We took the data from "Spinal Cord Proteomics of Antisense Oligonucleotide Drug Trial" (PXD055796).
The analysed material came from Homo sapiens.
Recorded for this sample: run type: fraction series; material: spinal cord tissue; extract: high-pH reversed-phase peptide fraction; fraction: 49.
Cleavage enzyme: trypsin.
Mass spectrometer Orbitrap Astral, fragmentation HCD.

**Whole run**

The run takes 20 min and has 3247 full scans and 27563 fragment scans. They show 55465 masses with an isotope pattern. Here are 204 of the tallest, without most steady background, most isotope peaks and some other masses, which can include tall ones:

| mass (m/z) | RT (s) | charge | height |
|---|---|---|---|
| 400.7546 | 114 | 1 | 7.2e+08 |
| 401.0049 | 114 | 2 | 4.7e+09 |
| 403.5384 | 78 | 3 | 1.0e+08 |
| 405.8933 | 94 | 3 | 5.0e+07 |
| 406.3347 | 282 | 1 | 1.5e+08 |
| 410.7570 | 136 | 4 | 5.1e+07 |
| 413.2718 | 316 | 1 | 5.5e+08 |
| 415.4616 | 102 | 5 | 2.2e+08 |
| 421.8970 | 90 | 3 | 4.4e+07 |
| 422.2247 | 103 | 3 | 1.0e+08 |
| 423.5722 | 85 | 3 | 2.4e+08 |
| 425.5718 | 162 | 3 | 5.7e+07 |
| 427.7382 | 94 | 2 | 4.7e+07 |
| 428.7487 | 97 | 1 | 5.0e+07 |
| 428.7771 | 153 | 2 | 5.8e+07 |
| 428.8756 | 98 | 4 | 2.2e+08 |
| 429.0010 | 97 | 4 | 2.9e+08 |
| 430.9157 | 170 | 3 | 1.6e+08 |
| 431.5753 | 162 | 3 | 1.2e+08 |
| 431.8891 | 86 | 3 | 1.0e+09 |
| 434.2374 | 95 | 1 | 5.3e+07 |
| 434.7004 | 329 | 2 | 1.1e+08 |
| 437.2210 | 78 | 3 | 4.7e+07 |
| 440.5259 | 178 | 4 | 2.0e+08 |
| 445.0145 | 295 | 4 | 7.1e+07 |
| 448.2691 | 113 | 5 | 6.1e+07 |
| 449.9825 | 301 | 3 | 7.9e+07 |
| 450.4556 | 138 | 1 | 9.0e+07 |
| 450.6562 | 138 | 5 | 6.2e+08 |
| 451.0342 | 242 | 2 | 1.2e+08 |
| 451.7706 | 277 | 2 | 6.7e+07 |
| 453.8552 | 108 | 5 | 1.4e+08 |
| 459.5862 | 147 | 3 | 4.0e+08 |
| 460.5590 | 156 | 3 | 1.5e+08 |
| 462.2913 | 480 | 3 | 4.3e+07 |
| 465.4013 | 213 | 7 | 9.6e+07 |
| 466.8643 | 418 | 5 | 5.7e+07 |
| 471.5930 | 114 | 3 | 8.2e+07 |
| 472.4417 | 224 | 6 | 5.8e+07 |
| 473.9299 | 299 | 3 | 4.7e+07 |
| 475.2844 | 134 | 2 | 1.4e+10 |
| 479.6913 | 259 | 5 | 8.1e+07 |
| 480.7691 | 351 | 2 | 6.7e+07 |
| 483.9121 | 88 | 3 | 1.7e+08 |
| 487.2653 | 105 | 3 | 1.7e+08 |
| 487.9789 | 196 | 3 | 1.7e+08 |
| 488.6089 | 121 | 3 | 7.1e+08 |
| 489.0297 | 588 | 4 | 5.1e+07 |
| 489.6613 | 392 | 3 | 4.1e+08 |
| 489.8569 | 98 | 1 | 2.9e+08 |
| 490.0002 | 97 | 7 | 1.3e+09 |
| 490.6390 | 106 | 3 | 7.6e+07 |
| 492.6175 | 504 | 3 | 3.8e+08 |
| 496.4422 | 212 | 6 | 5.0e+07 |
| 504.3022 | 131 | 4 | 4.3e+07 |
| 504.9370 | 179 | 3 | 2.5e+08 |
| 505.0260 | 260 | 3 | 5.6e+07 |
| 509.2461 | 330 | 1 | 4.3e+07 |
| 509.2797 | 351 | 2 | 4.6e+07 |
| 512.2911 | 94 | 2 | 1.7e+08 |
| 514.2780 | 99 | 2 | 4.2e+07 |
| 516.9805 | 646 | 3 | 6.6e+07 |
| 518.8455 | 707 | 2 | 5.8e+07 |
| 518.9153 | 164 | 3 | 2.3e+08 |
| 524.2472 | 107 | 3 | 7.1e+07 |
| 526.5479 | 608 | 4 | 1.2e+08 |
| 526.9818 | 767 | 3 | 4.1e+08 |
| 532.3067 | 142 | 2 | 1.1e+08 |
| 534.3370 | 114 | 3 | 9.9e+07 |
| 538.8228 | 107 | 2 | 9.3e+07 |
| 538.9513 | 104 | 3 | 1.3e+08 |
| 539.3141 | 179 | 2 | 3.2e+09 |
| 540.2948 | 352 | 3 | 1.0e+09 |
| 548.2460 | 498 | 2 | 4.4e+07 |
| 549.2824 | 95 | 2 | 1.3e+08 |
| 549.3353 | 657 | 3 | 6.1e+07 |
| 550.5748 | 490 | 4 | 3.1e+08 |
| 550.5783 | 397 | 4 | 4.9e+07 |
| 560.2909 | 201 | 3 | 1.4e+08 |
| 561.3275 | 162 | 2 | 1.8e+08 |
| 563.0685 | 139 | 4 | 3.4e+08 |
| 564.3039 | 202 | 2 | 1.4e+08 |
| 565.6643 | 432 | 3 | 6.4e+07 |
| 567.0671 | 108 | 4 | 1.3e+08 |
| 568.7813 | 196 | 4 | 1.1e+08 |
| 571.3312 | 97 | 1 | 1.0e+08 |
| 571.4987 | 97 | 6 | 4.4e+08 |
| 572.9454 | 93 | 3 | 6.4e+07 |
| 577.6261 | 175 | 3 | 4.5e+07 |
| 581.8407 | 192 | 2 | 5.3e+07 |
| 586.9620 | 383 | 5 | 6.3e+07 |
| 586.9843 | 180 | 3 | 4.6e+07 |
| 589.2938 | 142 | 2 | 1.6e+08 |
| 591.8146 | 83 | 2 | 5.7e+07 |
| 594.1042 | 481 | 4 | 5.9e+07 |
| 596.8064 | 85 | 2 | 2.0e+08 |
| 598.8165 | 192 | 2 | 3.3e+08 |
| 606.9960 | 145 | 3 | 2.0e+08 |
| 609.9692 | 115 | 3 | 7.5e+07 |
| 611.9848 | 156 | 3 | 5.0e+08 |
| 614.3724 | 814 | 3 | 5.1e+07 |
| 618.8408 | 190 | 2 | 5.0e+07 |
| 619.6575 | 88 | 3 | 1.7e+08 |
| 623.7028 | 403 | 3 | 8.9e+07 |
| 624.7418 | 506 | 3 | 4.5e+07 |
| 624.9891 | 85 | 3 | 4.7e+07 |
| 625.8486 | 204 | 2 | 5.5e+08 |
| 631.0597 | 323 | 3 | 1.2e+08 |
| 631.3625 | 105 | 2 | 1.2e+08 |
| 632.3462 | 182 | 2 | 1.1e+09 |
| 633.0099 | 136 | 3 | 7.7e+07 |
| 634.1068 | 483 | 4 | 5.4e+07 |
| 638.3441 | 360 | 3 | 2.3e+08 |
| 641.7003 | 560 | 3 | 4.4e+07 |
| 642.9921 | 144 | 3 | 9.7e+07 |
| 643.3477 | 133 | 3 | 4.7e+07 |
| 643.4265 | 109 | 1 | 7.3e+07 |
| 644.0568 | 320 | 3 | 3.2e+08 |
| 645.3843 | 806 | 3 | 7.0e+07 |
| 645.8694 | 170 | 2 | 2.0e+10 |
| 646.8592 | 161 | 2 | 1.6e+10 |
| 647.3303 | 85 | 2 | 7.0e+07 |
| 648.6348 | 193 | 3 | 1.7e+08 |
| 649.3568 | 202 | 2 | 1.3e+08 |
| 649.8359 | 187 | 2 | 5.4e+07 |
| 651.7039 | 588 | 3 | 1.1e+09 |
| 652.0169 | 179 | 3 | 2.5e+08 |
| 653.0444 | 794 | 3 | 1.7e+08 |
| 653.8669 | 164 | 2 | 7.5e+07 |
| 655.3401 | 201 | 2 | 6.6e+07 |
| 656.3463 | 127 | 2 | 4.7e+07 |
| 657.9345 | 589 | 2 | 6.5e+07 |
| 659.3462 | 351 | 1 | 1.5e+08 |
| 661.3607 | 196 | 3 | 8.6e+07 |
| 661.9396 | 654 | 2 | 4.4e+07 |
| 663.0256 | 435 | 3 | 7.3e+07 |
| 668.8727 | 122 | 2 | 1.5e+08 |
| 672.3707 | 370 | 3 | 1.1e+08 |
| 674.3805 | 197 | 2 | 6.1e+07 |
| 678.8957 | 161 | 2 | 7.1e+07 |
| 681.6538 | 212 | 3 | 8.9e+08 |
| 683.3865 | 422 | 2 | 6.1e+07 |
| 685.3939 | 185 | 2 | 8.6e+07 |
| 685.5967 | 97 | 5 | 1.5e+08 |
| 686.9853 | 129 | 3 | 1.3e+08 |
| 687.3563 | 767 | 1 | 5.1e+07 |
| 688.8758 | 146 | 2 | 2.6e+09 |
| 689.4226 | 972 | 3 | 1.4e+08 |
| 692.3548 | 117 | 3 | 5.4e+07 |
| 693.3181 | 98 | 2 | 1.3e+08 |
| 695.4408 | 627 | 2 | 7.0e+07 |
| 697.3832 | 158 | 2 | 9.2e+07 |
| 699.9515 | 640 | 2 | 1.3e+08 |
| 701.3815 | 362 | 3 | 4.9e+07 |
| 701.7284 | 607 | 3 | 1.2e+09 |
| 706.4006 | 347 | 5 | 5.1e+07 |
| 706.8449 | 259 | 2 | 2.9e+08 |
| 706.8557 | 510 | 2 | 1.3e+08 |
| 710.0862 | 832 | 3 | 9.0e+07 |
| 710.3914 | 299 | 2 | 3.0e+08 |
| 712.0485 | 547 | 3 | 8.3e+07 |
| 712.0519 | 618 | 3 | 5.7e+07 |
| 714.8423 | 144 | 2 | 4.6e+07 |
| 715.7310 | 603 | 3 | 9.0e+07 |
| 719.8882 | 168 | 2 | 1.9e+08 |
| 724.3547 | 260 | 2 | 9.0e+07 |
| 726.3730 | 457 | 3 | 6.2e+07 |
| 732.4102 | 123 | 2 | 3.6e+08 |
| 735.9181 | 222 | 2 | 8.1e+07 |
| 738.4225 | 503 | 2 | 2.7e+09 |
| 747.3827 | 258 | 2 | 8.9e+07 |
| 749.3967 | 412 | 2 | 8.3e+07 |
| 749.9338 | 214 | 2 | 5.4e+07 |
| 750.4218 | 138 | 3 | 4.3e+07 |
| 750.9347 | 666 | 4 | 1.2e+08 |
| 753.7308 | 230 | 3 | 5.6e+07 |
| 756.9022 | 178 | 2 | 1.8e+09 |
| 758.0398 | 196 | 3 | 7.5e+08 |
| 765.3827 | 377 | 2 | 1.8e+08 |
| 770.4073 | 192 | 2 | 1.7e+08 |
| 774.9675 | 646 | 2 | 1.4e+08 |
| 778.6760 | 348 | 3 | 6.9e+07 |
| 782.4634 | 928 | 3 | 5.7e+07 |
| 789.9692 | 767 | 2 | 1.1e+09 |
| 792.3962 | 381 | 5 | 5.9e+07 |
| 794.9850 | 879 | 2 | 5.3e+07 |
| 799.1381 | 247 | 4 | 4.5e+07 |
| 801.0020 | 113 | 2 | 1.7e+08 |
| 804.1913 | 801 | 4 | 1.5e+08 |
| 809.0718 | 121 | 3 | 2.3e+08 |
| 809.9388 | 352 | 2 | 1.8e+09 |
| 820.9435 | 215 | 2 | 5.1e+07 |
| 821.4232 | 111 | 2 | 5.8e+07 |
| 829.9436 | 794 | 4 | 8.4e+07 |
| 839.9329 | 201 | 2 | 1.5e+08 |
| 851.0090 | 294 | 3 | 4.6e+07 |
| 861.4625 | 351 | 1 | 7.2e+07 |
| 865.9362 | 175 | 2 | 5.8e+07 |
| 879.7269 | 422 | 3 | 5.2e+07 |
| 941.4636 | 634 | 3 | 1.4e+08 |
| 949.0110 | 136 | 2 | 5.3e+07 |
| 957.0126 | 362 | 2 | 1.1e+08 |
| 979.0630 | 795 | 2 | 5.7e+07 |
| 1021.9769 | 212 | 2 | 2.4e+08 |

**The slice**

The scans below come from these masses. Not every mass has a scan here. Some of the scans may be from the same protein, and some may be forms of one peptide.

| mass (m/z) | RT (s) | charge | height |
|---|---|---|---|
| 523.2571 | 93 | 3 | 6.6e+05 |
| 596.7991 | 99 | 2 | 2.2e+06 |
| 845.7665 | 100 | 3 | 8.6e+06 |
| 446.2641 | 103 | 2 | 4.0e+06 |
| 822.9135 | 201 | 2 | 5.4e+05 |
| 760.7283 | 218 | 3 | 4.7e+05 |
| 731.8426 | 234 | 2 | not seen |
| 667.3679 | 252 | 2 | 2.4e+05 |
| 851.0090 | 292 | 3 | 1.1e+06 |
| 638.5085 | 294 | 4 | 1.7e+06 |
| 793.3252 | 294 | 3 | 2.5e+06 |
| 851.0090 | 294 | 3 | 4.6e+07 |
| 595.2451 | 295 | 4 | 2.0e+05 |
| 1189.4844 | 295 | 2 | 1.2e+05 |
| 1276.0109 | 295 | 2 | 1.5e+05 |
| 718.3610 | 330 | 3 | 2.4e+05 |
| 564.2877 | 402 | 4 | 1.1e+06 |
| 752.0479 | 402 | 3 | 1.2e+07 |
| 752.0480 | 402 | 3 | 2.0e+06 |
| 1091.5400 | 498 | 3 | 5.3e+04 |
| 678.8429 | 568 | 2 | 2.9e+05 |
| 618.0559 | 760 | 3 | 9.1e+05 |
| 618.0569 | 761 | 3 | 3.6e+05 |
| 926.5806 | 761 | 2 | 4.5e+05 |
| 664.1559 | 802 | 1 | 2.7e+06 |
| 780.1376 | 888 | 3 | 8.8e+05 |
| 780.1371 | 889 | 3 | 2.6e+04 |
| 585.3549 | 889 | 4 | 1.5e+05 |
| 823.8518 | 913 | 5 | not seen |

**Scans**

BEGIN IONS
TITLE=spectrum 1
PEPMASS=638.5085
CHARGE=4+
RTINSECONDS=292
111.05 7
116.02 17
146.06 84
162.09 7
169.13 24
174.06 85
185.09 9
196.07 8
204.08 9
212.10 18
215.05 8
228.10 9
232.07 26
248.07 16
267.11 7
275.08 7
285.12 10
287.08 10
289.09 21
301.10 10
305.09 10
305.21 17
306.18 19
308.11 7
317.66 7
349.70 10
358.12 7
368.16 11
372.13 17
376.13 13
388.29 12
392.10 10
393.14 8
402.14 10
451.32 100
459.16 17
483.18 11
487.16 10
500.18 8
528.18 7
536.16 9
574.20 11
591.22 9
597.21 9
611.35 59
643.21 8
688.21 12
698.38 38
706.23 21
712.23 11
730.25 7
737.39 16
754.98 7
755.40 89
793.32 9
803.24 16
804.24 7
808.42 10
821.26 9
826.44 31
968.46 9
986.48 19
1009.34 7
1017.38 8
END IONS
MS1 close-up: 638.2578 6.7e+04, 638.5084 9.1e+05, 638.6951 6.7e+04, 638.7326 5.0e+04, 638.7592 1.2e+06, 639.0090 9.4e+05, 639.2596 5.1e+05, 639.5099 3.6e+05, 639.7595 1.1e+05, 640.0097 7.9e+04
Match: (ac)-MDPNC(cam)SC(cam)SPVGSC(cam)AC(cam)AGSC(cam)K(tmtpro) (prob. 90%)
Protein: Metallothionein-1X (MT1X, P80297)
Explained peaks:
| m/z | ion |
|---|---|
| 451.32 | y1 |
| 611.35 | y2 |
| 306.18 | y2²⁺ |
| 698.38 | y3 |
| 349.70 | y3²⁺ |
| 755.40 | y4 |
| 826.44 | y5 |
| 986.48 | y6 |
| 174.06 | b1 |
| 289.09 | b2 |
| 500.18 | b4 |
| 737.39 | y4-H2O |
| 808.42 | y5-H2O |
| 968.46 | y6-H2O |
| 146.06 | a1 |
| 185.09 | int. SP |
| 204.08 | int. C(cam)A-CO |
| 212.10 | int. PN |
| 232.07 | int. C(cam)A |
| 248.07 | int. C(cam)S |
| 275.08 | int. NC(cam) |
| 287.08 | int. GSC(cam)-H2O |
| 305.09 | int. GSC(cam) |
| 372.13 | int. PNC(cam) |
| 376.13 | int. GSC(cam)A |
| 392.10 | int. C(cam)AC(cam) |
| 459.16 | int. PNC(cam)S |
| 487.16 | int. DPNC(cam) |
| 706.23 | int. PNC(cam)SC(cam)S |
| 305.21 | tag ion |

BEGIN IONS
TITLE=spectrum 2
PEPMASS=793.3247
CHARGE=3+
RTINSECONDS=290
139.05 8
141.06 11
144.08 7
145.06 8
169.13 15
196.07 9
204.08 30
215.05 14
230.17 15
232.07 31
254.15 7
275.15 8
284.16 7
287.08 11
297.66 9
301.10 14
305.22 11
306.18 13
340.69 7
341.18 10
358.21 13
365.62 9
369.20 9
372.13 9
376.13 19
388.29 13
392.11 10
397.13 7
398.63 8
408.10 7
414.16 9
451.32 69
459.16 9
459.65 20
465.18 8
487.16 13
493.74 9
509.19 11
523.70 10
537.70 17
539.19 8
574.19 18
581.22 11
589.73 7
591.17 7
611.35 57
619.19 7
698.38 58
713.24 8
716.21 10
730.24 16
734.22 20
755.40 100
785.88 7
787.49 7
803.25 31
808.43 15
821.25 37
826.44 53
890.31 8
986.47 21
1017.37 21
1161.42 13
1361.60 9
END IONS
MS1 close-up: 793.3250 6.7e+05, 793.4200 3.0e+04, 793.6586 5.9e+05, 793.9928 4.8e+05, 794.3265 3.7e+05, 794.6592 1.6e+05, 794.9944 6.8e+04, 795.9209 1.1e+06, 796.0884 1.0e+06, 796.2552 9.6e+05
Relative to scan 1, the neutral mass is about 173.05 Da lighter. Shared peaks include that scan's y1, y2, y2²⁺, y3, y4, y5 and y6.
Match: DPNC(cam)SC(cam)SPVGSC(cam)AC(cam)AGSC(cam)K(tmtpro) (prob. 95%)
Protein: Metallothionein-1X (MT1X, P80297)
Explained peaks:
| m/z | ion |
|---|---|
| 451.32 | y1 |
| 611.35 | y2 |
| 306.18 | y2²⁺ |
| 698.38 | y3 |
| 755.40 | y4 |
| 826.44 | y5 |
| 986.47 | y6 |
| 493.74 | y6²⁺ |
| 1361.60 | y10 |
| 487.16 | b4 |
| 574.19 | b5 |
| 734.22 | b6 |
| 821.25 | b7 |
| 1017.37 | b9 |
| 1161.42 | b11 |
| 297.66 | y2-NH3²⁺ |
| 340.69 | y3-H2O²⁺ |
| 341.18 | y3-NH3²⁺ |
| 369.20 | y4-H2O²⁺ |
| 808.43 | y5-H2O |
| 716.21 | b6-H2O |
| 803.25 | b7-H2O |
| 459.16 | a4 |
| 145.06 | int. GS |
| 204.08 | int. C(cam)A-CO |
| 232.07 | int. C(cam)A |
| 254.15 | int. PVG |
| 284.16 | int. SPV |
| 372.13 | int. PNC(cam) |
| 376.13 | int. GSC(cam)A |
| 392.11 | int. C(cam)AC(cam) |
| 408.10 | int. C(cam)SC(cam) |
| 619.19 | int. PNC(cam)SC(cam) |
| 305.22 | tag ion |

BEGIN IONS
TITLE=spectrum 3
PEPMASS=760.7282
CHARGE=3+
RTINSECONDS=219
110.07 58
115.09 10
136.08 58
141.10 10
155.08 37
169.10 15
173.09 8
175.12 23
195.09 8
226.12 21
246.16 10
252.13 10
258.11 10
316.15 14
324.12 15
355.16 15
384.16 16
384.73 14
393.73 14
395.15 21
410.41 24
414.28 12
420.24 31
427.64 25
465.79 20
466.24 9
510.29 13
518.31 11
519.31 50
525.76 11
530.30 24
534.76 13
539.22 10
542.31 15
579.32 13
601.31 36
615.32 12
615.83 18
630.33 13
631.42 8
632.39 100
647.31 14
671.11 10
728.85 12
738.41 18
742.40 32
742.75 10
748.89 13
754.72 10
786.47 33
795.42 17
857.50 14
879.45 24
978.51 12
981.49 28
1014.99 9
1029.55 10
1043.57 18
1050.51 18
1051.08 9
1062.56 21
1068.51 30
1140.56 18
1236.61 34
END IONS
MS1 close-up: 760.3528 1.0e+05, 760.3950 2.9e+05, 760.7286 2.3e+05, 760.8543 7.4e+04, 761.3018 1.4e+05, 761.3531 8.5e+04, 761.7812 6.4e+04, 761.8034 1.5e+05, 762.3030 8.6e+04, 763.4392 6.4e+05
Match: (tmtpro)-DVLPGAEGPASGEGHAGNLAR picked at isotope +1 (prob. 99%)
Protein: ATP-binding cassette sub-family A member 2 (ABCA2, Q9BZC7)
Explained peaks:
| m/z | ion |
|---|---|
| 175.12 | y1 |
| 246.16 | y2 |
| 530.30 | y5 |
| 795.42 | y8 |
| 981.49 | y10 |
| 1068.51 | y11 |
| 534.76 | y11²⁺ |
| 1236.61 | y13 |
| 647.31 | y14²⁺ |
| 420.24 | b1 |
| 519.31 | b2 |
| 632.39 | b3 |
| 786.47 | b5 |
| 857.50 | b6 |
| 1043.57 | b8 |
| 1050.51 | y11-H2O |
| 525.76 | y11-H2O²⁺ |
| 754.72 | precursor-NH3³⁺ |
| 141.10 | int. PA-CO |
| 155.08 | int. PG |
| 169.10 | int. PA |
| 226.12 | int. PGA |
| 258.11 | int. GAE |
| 355.16 | int. PGAE |
| 110.07 | imm H |

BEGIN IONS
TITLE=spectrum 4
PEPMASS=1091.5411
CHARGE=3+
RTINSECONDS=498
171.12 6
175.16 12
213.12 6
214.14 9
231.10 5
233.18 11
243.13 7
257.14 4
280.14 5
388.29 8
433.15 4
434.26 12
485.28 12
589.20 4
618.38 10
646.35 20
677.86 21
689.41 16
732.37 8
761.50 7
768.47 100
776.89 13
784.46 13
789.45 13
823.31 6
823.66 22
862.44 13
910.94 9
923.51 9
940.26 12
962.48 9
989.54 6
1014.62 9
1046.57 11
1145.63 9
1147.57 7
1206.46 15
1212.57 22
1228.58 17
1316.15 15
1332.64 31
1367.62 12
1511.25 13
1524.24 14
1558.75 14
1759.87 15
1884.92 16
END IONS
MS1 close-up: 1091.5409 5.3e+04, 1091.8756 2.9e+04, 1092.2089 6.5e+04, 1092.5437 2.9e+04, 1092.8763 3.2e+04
Match: (tmtpro)-ELAAEVEVQDGPNEDGEMFM(ox)RPGK(tmtpro) (prob. 55%); else (tmtpro)-ELAAEVEVQDGPNEDGEM(ox)FMRPGK(tmtpro) (prob. 35%)
Too few site-determining ions to place the modification firmly.
Protein: Cytochrome c1, heme protein, mitochondrial (CYC1, P08574)
Explained peaks (top candidate):
| m/z | ion |
|---|---|
| 761.50 | y4 |
| 1884.92 | y14 |
| 434.26 | b1 |
| 618.38 | b3 |
| 689.41 | b4 |
| 1046.57 | b7 |
| 1145.63 | b8 |
| 677.86 | y9-H2O²⁺ |

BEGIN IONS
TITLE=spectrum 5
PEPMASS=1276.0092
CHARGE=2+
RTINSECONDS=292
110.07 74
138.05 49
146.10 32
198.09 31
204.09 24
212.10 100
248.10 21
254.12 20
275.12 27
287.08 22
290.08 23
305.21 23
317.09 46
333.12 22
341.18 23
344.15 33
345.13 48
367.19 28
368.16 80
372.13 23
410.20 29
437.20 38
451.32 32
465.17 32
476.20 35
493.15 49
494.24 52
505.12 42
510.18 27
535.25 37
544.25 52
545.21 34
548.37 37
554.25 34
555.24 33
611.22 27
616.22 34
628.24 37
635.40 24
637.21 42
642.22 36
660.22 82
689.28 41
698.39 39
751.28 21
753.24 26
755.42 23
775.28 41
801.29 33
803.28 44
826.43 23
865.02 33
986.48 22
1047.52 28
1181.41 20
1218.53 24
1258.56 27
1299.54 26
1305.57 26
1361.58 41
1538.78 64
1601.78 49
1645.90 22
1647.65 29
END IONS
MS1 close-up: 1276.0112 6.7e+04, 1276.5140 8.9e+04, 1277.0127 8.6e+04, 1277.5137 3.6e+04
The same neutral mass as scan 1, in a different charge state and at about the same time. Shared peaks include scan 1's y1, y3, y4, y5 and y6.
Match: (ac)-MDPNC(cam)SC(cam)SPVGSC(cam)AC(cam)AGSC(cam)K(tmtpro) (prob. 90%)
Protein: Metallothionein-1X (MT1X, P80297)
Explained peaks:
| m/z | ion |
|---|---|
| 451.32 | y1 |
| 698.39 | y3 |
| 755.42 | y4 |
| 826.43 | y5 |
| 986.48 | y6 |
| 1361.58 | y10 |
| 660.22 | b5 |
| 642.22 | b5-H2O |

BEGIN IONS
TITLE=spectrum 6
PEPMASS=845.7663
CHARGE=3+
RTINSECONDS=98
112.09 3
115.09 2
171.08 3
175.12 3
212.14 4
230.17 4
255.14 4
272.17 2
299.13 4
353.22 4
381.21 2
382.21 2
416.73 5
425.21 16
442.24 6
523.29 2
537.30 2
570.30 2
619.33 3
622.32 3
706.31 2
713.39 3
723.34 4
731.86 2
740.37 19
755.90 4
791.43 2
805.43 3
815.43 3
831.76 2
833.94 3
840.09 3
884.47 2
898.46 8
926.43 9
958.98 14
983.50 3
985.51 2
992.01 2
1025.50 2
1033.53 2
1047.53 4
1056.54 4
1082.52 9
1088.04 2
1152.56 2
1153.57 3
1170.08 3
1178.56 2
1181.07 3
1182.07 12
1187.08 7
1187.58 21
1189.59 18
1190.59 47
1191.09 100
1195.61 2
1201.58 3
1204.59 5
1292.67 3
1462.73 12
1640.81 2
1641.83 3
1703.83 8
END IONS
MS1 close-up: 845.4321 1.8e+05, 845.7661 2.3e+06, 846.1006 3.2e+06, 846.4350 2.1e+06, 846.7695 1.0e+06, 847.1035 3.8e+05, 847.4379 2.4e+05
Match: (tmtpro)-GQEGRP(ox)GAP(ox)GPIGVGEP(ox)GQP(ox)GPR (prob. 70%); else something else (prob. 30%)
Protein: Collagen alpha-1(XXVIII) chain (COL28A1, Q2UY09), if the peptide is right
Explained peaks:
| m/z | ion |
|---|---|
| 175.12 | y1 |
| 272.17 | y2 |
| 442.24 | y4 |
| 570.30 | y5 |
| 740.37 | y7 |
| 926.43 | y9 |
| 1025.50 | y10 |
| 1082.52 | y11 |
| 1195.61 | y12 |
| 1292.67 | y13 |
| 1462.73 | y15 |
| 731.86 | y15²⁺ |
| 1703.83 | y18 |
| 958.98 | y20²⁺ |
| 619.33 | b3 |
| 416.73 | b5²⁺ |
| 622.32 | b10²⁺ |
| 755.90 | b13²⁺ |
| 805.43 | b14²⁺ |
| 833.94 | b15²⁺ |
| 898.46 | b16²⁺ |
| 983.50 | b18²⁺ |
| 1047.53 | b19²⁺ |
| 1181.07 | b22²⁺ |
| 255.14 | y2-NH3 |
| 425.21 | y4-NH3 |
| 723.34 | y7-NH3 |
| 1178.56 | y12-NH3 |
| 815.43 | b5-NH3 |
| 985.51 | b7-NH3 |
| 1056.54 | b8-NH3 |
| 840.09 | precursor-NH3³⁺ |
| 299.13 | int. P(ox)GQ |
| 381.21 | int. P(ox)GPI |
| 537.30 | int. P(ox)GPIGV |
| 112.09 | imm R-NH3 |

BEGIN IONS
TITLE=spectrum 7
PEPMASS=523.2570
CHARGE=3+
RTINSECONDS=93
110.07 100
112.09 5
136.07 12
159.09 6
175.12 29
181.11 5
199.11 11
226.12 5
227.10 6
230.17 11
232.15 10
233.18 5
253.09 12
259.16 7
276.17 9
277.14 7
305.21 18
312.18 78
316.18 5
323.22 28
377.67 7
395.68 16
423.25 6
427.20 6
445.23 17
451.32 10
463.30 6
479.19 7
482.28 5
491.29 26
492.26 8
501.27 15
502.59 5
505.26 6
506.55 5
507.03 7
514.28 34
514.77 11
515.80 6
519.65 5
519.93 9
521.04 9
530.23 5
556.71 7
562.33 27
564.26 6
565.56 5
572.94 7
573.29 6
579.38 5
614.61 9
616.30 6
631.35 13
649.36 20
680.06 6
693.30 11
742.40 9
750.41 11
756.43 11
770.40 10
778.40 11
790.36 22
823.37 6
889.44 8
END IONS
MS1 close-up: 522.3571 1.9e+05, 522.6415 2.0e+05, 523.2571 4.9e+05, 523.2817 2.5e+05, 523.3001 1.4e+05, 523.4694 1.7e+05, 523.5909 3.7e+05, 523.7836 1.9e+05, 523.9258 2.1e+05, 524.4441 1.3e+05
Match: (tmtpro)-WASEPEHDHR (prob. 99%)
Protein: Cytochrome c1, heme protein, mitochondrial (CYC1, P08574)
Explained peaks:
| m/z | ion |
|---|---|
| 175.12 | y1 |
| 312.18 | y2 |
| 427.20 | y3 |
| 564.26 | y4 |
| 693.30 | y5 |
| 790.36 | y6 |
| 395.68 | y6²⁺ |
| 491.29 | b1 |
| 562.33 | b2 |
| 649.36 | b3 |
| 778.40 | b4 |
| 530.23 | y9-H2O²⁺ |
| 631.35 | b3-H2O |
| 463.30 | a1 |
| 750.41 | a4 |
| 199.11 | int. EP-CO |
| 227.10 | int. EP |
| 253.09 | int. HD |
| 479.19 | int. PEHD |
| 110.07 | imm H |
| 112.09 | imm R-NH3 |
| 159.09 | imm W |
| 305.21 | tag ion |

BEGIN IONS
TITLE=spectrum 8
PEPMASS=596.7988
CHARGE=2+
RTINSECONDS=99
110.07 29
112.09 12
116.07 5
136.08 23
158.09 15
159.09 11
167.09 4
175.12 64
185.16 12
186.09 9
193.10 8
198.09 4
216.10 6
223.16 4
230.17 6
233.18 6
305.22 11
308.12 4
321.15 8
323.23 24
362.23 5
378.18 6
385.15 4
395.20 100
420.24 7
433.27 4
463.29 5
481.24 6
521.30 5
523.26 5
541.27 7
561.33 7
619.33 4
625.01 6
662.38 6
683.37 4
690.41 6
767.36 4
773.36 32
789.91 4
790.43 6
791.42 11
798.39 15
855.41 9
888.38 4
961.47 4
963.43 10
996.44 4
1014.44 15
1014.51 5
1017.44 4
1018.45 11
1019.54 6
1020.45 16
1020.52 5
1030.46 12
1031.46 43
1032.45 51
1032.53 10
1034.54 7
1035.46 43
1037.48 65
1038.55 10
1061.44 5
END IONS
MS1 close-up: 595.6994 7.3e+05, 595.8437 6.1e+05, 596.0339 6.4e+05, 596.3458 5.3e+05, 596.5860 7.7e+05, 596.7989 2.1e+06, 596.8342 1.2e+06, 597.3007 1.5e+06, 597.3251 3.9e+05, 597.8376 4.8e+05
Match: (tmtpro)-GTYGDGYR (prob. 99%)
Protein: ATP-binding cassette sub-family A member 2 (ABCA2, Q9BZC7)
Explained peaks:
| m/z | ion |
|---|---|
| 175.12 | y1 |
| 395.20 | y3 |
| 362.23 | b1 |
| 463.29 | b2 |
| 683.37 | b4 |
| 798.39 | b5 |
| 855.41 | b6 |
| 158.09 | y1-NH3 |
| 321.15 | y2-NH3 |
| 378.18 | y3-NH3 |
| 112.09 | imm R-NH3 |
| 136.08 | imm Y |
| 305.22 | tag ion |

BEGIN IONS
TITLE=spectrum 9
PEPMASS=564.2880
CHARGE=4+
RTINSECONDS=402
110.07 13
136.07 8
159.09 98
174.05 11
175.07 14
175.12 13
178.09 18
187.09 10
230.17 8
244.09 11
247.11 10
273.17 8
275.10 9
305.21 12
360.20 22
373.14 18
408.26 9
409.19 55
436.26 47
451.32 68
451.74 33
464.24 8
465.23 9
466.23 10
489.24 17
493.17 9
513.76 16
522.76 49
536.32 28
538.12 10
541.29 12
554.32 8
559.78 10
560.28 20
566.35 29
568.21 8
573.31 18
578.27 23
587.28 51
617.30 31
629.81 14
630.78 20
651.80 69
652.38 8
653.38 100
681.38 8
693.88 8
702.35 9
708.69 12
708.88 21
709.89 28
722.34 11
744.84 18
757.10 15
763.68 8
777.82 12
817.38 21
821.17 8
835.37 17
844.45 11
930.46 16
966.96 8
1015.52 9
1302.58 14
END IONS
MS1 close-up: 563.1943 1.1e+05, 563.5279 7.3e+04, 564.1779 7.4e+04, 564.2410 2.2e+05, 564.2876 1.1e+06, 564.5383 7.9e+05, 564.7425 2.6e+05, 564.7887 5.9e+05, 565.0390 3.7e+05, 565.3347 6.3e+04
Match: (tmtpro)-MHEDINEEWISDK(tmtpro) (prob. 99%)
Protein: NADH-ubiquinone oxidoreductase 75 kDa subunit, mitochondrial (NDUFS1, P28331)
Explained peaks:
| m/z | ion |
|---|---|
| 451.32 | y1 |
| 566.35 | y2 |
| 653.38 | y3 |
| 541.29 | y6²⁺ |
| 436.26 | b1 |
| 573.31 | b2 |
| 702.35 | b3 |
| 817.38 | b4 |
| 409.19 | b4²⁺ |
| 930.46 | b5 |
| 522.76 | b6²⁺ |
| 587.28 | b7²⁺ |
| 1302.58 | b8 |
| 651.80 | b8²⁺ |
| 744.84 | b9²⁺ |
| 513.76 | b6-H2O²⁺ |
| 578.27 | b7-H2O²⁺ |
| 408.26 | a1 |
| 559.78 | precursor-H2O⁴⁺ |
| 244.09 | int. NE |
| 373.14 | int. NEE |
| 110.07 | imm H |
| 159.09 | imm W |
| 305.21 | tag ion |

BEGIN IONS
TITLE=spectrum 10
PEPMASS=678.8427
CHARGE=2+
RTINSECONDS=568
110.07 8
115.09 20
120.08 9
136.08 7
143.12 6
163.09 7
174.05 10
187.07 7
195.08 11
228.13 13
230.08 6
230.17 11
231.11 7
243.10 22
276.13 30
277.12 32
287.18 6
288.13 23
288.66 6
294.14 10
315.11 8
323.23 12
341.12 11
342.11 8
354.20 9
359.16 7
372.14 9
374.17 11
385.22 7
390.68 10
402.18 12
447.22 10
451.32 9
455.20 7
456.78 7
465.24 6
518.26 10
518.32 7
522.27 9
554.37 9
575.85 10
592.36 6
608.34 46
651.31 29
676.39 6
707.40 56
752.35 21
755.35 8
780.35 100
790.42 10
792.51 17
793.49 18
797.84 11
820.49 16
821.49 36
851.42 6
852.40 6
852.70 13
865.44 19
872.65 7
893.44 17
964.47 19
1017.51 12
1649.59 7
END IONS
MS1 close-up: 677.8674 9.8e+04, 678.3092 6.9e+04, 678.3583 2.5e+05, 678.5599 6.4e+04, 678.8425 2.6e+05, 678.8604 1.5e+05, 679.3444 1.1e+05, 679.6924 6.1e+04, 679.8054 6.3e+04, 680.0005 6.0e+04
Match: (tmtpro)-C(cam)GEEIAVQF (prob. 99%)
Protein: D-3-phosphoglycerate dehydrogenase (PHGDH, O43175)
Explained peaks:
| m/z | ion |
|---|---|
| 294.14 | y2 |
| 465.24 | b1 |
| 522.27 | b2 |
| 651.31 | b3 |
| 780.35 | b4 |
| 893.44 | b5 |
| 964.47 | b6 |
| 276.13 | y2-H2O |
| 277.12 | y2-NH3 |
| 447.22 | y4-NH3 |
| 752.35 | a4 |
| 865.44 | a5 |
| 120.08 | imm F |

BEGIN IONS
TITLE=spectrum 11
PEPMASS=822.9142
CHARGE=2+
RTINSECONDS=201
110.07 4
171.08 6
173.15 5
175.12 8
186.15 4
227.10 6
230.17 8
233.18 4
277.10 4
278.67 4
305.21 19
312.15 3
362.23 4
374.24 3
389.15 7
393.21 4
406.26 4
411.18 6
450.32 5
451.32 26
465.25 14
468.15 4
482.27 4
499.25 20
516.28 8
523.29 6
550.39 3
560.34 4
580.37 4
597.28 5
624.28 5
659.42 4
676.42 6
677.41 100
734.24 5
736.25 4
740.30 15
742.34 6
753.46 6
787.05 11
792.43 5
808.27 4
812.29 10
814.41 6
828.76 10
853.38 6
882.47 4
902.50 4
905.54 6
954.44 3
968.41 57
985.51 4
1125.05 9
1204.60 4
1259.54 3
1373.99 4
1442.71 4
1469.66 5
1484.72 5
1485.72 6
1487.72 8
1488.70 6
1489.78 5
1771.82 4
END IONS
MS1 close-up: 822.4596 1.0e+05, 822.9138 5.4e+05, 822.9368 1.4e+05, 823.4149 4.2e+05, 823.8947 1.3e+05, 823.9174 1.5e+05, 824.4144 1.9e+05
Match: (tmtpro)-C(cam)C(cam)DLDPEK(tmtpro) (prob. 99%)
Protein: LIM domain kinase 1 (LIMK1, P53667)
Explained peaks:
| m/z | ion |
|---|---|
| 451.32 | y1 |
| 580.37 | y2 |
| 677.41 | y3 |
| 792.43 | y4 |
| 465.25 | b1 |
| 740.30 | b3 |
| 853.38 | b4 |
| 968.41 | b5 |
| 597.28 | a2 |
| 227.10 | int. PE |
| 389.15 | int. C(cam)DL |
| 305.21 | tag ion |

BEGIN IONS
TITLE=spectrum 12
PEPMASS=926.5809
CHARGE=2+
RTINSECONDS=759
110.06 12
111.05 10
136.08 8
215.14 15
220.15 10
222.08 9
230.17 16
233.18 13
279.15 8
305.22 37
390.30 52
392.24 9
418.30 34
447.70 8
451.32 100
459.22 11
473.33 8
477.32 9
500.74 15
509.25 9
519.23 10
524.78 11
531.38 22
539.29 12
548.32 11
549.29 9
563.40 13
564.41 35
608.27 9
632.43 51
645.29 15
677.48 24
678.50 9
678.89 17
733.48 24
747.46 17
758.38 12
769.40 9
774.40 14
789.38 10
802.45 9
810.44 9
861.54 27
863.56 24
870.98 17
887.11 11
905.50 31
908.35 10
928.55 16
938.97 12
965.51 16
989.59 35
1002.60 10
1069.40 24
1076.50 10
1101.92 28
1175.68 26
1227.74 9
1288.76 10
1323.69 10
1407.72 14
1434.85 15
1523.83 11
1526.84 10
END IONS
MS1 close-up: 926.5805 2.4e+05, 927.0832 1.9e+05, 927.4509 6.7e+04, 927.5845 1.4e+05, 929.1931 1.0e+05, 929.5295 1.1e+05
Match: (tmtpro)-LITTQQWLIK(tmtpro) (prob. 99%)
Protein: ATP synthase F(0) complex subunit a (MT-ATP6, P00846)
Explained peaks:
| m/z | ion |
|---|---|
| 451.32 | y1 |
| 564.41 | y2 |
| 677.48 | y3 |
| 863.56 | y4 |
| 1434.85 | y9 |
| 418.30 | b1 |
| 531.38 | b2 |
| 632.43 | b3 |
| 733.48 | b4 |
| 861.54 | b5 |
| 989.59 | b6 |
| 1175.68 | b7 |
| 1288.76 | b8 |
| 390.30 | a1 |
| 459.22 | int. TTQQ |
| 305.22 | tag ion |

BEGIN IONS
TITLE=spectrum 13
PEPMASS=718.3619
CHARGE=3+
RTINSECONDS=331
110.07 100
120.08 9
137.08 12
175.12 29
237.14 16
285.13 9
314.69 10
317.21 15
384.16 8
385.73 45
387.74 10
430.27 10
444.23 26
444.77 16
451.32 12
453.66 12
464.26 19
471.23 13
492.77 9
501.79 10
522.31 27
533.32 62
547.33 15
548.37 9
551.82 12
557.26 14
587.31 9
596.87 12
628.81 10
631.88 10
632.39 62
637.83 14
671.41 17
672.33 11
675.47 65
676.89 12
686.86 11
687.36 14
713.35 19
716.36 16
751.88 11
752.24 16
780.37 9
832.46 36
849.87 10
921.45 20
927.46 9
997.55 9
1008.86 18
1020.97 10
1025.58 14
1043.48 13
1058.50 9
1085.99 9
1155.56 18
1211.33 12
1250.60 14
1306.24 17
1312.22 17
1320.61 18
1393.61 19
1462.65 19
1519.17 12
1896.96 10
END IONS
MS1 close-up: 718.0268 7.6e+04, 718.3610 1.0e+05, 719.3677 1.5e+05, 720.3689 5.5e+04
Match: none found

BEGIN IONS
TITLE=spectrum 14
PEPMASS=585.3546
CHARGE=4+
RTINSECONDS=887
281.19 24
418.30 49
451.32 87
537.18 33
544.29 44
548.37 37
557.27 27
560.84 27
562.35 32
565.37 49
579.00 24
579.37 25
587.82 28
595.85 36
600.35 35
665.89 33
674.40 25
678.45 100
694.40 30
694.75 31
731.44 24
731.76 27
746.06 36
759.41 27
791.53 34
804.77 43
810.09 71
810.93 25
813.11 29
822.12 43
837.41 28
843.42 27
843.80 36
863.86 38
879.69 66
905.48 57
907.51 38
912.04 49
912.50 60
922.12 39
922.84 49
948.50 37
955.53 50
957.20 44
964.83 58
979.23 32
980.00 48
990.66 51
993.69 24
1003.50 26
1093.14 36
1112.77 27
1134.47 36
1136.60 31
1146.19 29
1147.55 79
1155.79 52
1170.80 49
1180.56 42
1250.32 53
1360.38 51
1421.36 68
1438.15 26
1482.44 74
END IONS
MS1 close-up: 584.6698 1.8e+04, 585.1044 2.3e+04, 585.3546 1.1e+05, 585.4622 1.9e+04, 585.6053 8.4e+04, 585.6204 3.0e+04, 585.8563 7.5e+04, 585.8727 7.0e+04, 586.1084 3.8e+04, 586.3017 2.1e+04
Match: (tmtpro)-IFLLTNNNLLLADQK(tmtpro) (prob. 99%)
Protein: Unconventional myosin-Ib (MYO1B, O43795)
Explained peaks:
| m/z | ion |
|---|---|
| 451.32 | y1 |
| 579.37 | y2 |
| 694.40 | y3 |
| 418.30 | b1 |
| 565.37 | b2 |
| 678.45 | b3 |
| 791.53 | b4 |
| 562.35 | y2-NH3 |

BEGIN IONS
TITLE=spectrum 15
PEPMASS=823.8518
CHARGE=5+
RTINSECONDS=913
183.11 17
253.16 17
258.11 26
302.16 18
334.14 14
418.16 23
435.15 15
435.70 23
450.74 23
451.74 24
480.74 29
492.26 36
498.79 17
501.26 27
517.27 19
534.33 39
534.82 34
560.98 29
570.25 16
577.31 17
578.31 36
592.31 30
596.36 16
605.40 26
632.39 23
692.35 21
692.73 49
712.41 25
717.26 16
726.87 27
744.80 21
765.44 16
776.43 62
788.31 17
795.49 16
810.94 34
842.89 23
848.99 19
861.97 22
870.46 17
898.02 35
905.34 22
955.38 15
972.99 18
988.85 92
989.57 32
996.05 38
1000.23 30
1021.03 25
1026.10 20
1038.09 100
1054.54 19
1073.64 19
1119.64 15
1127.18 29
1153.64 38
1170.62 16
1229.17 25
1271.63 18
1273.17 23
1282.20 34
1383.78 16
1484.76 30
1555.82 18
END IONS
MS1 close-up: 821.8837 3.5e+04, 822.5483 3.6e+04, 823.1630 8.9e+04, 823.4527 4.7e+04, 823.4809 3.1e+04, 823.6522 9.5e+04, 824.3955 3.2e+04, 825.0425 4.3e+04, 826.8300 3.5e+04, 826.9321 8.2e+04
Match: (tmtpro)-K(tmtpro)QSDNLEQQETEPPSALQSPLGC(cam)LLSLLRPR picked at isotope +2 (prob. 60%); else something else (prob. 40%)
Protein: ATP-binding cassette sub-family A member 2 (ABCA2, Q9BZC7), if the peptide is right
Explained peaks:
| m/z | ion |
|---|---|
| 989.57 | y18²⁺ |
| 1038.09 | y19²⁺ |
| 1054.54 | y28³⁺ |
| 534.33 | b4²⁺ |
| 712.41 | b7²⁺ |
| 776.43 | b8²⁺ |
| 1273.17 | y23-NH3²⁺ |
| 1484.76 | b22-H2O²⁺ |

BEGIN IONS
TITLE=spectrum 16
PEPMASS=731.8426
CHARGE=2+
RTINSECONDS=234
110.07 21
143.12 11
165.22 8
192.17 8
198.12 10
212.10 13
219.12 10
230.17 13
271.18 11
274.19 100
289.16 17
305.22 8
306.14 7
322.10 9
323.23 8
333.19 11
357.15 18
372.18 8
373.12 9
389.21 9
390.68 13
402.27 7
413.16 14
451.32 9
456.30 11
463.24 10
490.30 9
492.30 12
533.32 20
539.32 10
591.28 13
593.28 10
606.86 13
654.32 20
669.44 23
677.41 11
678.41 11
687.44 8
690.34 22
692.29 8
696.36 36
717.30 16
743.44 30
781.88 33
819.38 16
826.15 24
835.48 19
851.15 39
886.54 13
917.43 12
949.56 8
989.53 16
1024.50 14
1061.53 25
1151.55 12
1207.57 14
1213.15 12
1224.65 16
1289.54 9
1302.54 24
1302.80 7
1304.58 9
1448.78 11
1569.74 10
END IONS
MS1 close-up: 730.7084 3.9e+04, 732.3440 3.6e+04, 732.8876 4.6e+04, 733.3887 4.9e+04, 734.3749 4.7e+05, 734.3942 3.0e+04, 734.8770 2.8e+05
Match: (tmtpro)-SFSMDSDDVR (prob. 55%); else something else (prob. 45%)
Protein: Ankyrin repeat- and BTB/POZ domain-containing protein 3 (ABTB3, A6QL63), if the peptide is right
Explained peaks:
| m/z | ion |
|---|---|
| 274.19 | y2 |
| 389.21 | y3 |
| 591.28 | y5 |
| 539.32 | b2 |
| 372.18 | y3-NH3 |

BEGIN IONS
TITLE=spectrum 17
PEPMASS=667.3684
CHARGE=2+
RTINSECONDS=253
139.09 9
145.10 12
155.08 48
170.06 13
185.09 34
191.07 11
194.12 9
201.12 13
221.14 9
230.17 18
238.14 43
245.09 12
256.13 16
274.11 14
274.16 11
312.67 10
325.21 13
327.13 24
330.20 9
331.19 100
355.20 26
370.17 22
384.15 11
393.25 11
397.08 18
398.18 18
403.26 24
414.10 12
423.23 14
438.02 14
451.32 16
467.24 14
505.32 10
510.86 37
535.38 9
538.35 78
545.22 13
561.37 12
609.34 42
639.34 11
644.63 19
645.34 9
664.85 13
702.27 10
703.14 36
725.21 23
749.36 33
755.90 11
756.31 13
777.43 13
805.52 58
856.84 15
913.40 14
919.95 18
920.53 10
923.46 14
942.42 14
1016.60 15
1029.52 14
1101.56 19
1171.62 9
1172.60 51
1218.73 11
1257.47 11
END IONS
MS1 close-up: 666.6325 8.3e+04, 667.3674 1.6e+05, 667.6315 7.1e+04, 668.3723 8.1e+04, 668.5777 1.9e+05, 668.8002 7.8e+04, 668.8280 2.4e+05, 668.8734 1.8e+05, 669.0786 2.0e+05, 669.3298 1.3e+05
Match: (ac)-AAATGDPGLSK(tmtpro) (prob. 99%)
Protein: Ubiquitin-like modifier-activating enzyme ATG7 (ATG7, O95352)
Explained peaks:
| m/z | ion |
|---|---|
| 451.32 | y1 |
| 538.35 | y2 |
| 805.52 | y5 |
| 403.26 | y5²⁺ |
| 920.53 | y6 |
| 185.09 | b2 |
| 256.13 | b3 |

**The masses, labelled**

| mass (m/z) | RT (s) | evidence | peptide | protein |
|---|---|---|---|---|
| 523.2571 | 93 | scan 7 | (tmtpro)-WASEPEHDHR | CYC1 |
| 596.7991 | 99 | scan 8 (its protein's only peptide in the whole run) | (tmtpro)-GTYGDGYR | ABCA2 (rests on one peptide) |
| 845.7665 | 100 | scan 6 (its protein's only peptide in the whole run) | (tmtpro)-GQEGRP(ox)GAP(ox)GPIGVGEP(ox)GQP(ox)GPR (uncertain) | COL28A1, if the peptide is right (rests on one peptide) |
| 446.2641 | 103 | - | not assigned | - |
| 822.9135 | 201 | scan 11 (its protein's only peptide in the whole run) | (tmtpro)-C(cam)C(cam)DLDPEK(tmtpro) | LIMK1 (rests on one peptide) |
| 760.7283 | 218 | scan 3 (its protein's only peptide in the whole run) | (tmtpro)-DVLPGAEGPASGEGHAGNLAR picked at isotope +1 | ABCA2 (rests on one peptide) |
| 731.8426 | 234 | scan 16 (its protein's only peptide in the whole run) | (tmtpro)-SFSMDSDDVR (uncertain) | ABTB3, if the peptide is right (rests on one peptide) |
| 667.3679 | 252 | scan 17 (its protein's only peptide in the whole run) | (ac)-AAATGDPGLSK(tmtpro) | ATG7 (rests on one peptide) |
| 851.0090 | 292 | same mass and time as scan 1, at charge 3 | (ac)-MDPNC(cam)SC(cam)SPVGSC(cam)AC(cam)AGSC(cam)K(tmtpro) | MT1X |
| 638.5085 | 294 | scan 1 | (ac)-MDPNC(cam)SC(cam)SPVGSC(cam)AC(cam)AGSC(cam)K(tmtpro) | MT1X |
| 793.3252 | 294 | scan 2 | DPNC(cam)SC(cam)SPVGSC(cam)AC(cam)AGSC(cam)K(tmtpro) | MT1X |
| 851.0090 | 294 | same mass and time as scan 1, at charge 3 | (ac)-MDPNC(cam)SC(cam)SPVGSC(cam)AC(cam)AGSC(cam)K(tmtpro) | MT1X |
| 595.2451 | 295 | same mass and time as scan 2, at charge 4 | DPNC(cam)SC(cam)SPVGSC(cam)AC(cam)AGSC(cam)K(tmtpro) | MT1X |
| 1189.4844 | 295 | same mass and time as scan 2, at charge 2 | DPNC(cam)SC(cam)SPVGSC(cam)AC(cam)AGSC(cam)K(tmtpro) | MT1X |
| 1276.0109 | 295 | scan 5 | (ac)-MDPNC(cam)SC(cam)SPVGSC(cam)AC(cam)AGSC(cam)K(tmtpro) | MT1X |
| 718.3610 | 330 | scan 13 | not assigned | - |
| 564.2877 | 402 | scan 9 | (tmtpro)-MHEDINEEWISDK(tmtpro) | NDUFS1 |
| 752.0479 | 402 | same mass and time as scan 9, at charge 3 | (tmtpro)-MHEDINEEWISDK(tmtpro) | NDUFS1 |
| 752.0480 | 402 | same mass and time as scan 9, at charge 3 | (tmtpro)-MHEDINEEWISDK(tmtpro) | NDUFS1 |
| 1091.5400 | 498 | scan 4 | (tmtpro)-ELAAEVEVQDGPNEDGEMFM(ox)RPGK(tmtpro) (site uncertain) | CYC1 |
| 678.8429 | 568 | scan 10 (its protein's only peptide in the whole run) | (tmtpro)-C(cam)GEEIAVQF | PHGDH (rests on one peptide) |
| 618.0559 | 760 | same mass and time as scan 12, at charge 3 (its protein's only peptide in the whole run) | (tmtpro)-LITTQQWLIK(tmtpro) | MT-ATP6 (rests on one peptide) |
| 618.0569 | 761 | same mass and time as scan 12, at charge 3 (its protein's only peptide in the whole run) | (tmtpro)-LITTQQWLIK(tmtpro) | MT-ATP6 (rests on one peptide) |
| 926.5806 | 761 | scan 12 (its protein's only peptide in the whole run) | (tmtpro)-LITTQQWLIK(tmtpro) | MT-ATP6 (rests on one peptide) |
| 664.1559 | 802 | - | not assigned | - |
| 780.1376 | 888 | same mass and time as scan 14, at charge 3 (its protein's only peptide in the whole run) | (tmtpro)-IFLLTNNNLLLADQK(tmtpro) | MYO1B (rests on one peptide) |
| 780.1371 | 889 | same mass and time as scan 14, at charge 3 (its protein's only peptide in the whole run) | (tmtpro)-IFLLTNNNLLLADQK(tmtpro) | MYO1B (rests on one peptide) |
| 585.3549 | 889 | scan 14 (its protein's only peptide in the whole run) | (tmtpro)-IFLLTNNNLLLADQK(tmtpro) | MYO1B (rests on one peptide) |
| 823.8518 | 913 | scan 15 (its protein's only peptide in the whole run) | (tmtpro)-K(tmtpro)QSDNLEQQETEPPSALQSPLGC(cam)LLSLLRPR picked at isotope +2 (uncertain) | ABCA2, if the peptide is right (rests on one peptide) |

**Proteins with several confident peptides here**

- Scans 1, 2 and 5: 2 peptides of Metallothionein-1X (MT1X, P80297). These scans cover residues 1-20 of its 61 residues.
- Scans 3 and 8: 2 peptides of ATP-binding cassette sub-family A member 2 (ABCA2, Q9BZC7). These scans cover residues 1210-1217 and 1341-1361 of its 2435 residues. Scan 15 may belong here too.
- Scans 4 and 7: 2 peptides of Cytochrome c1, heme protein, mitochondrial (CYC1, P08574). These scans cover residues 147-170 and 276-285 of its 325 residues.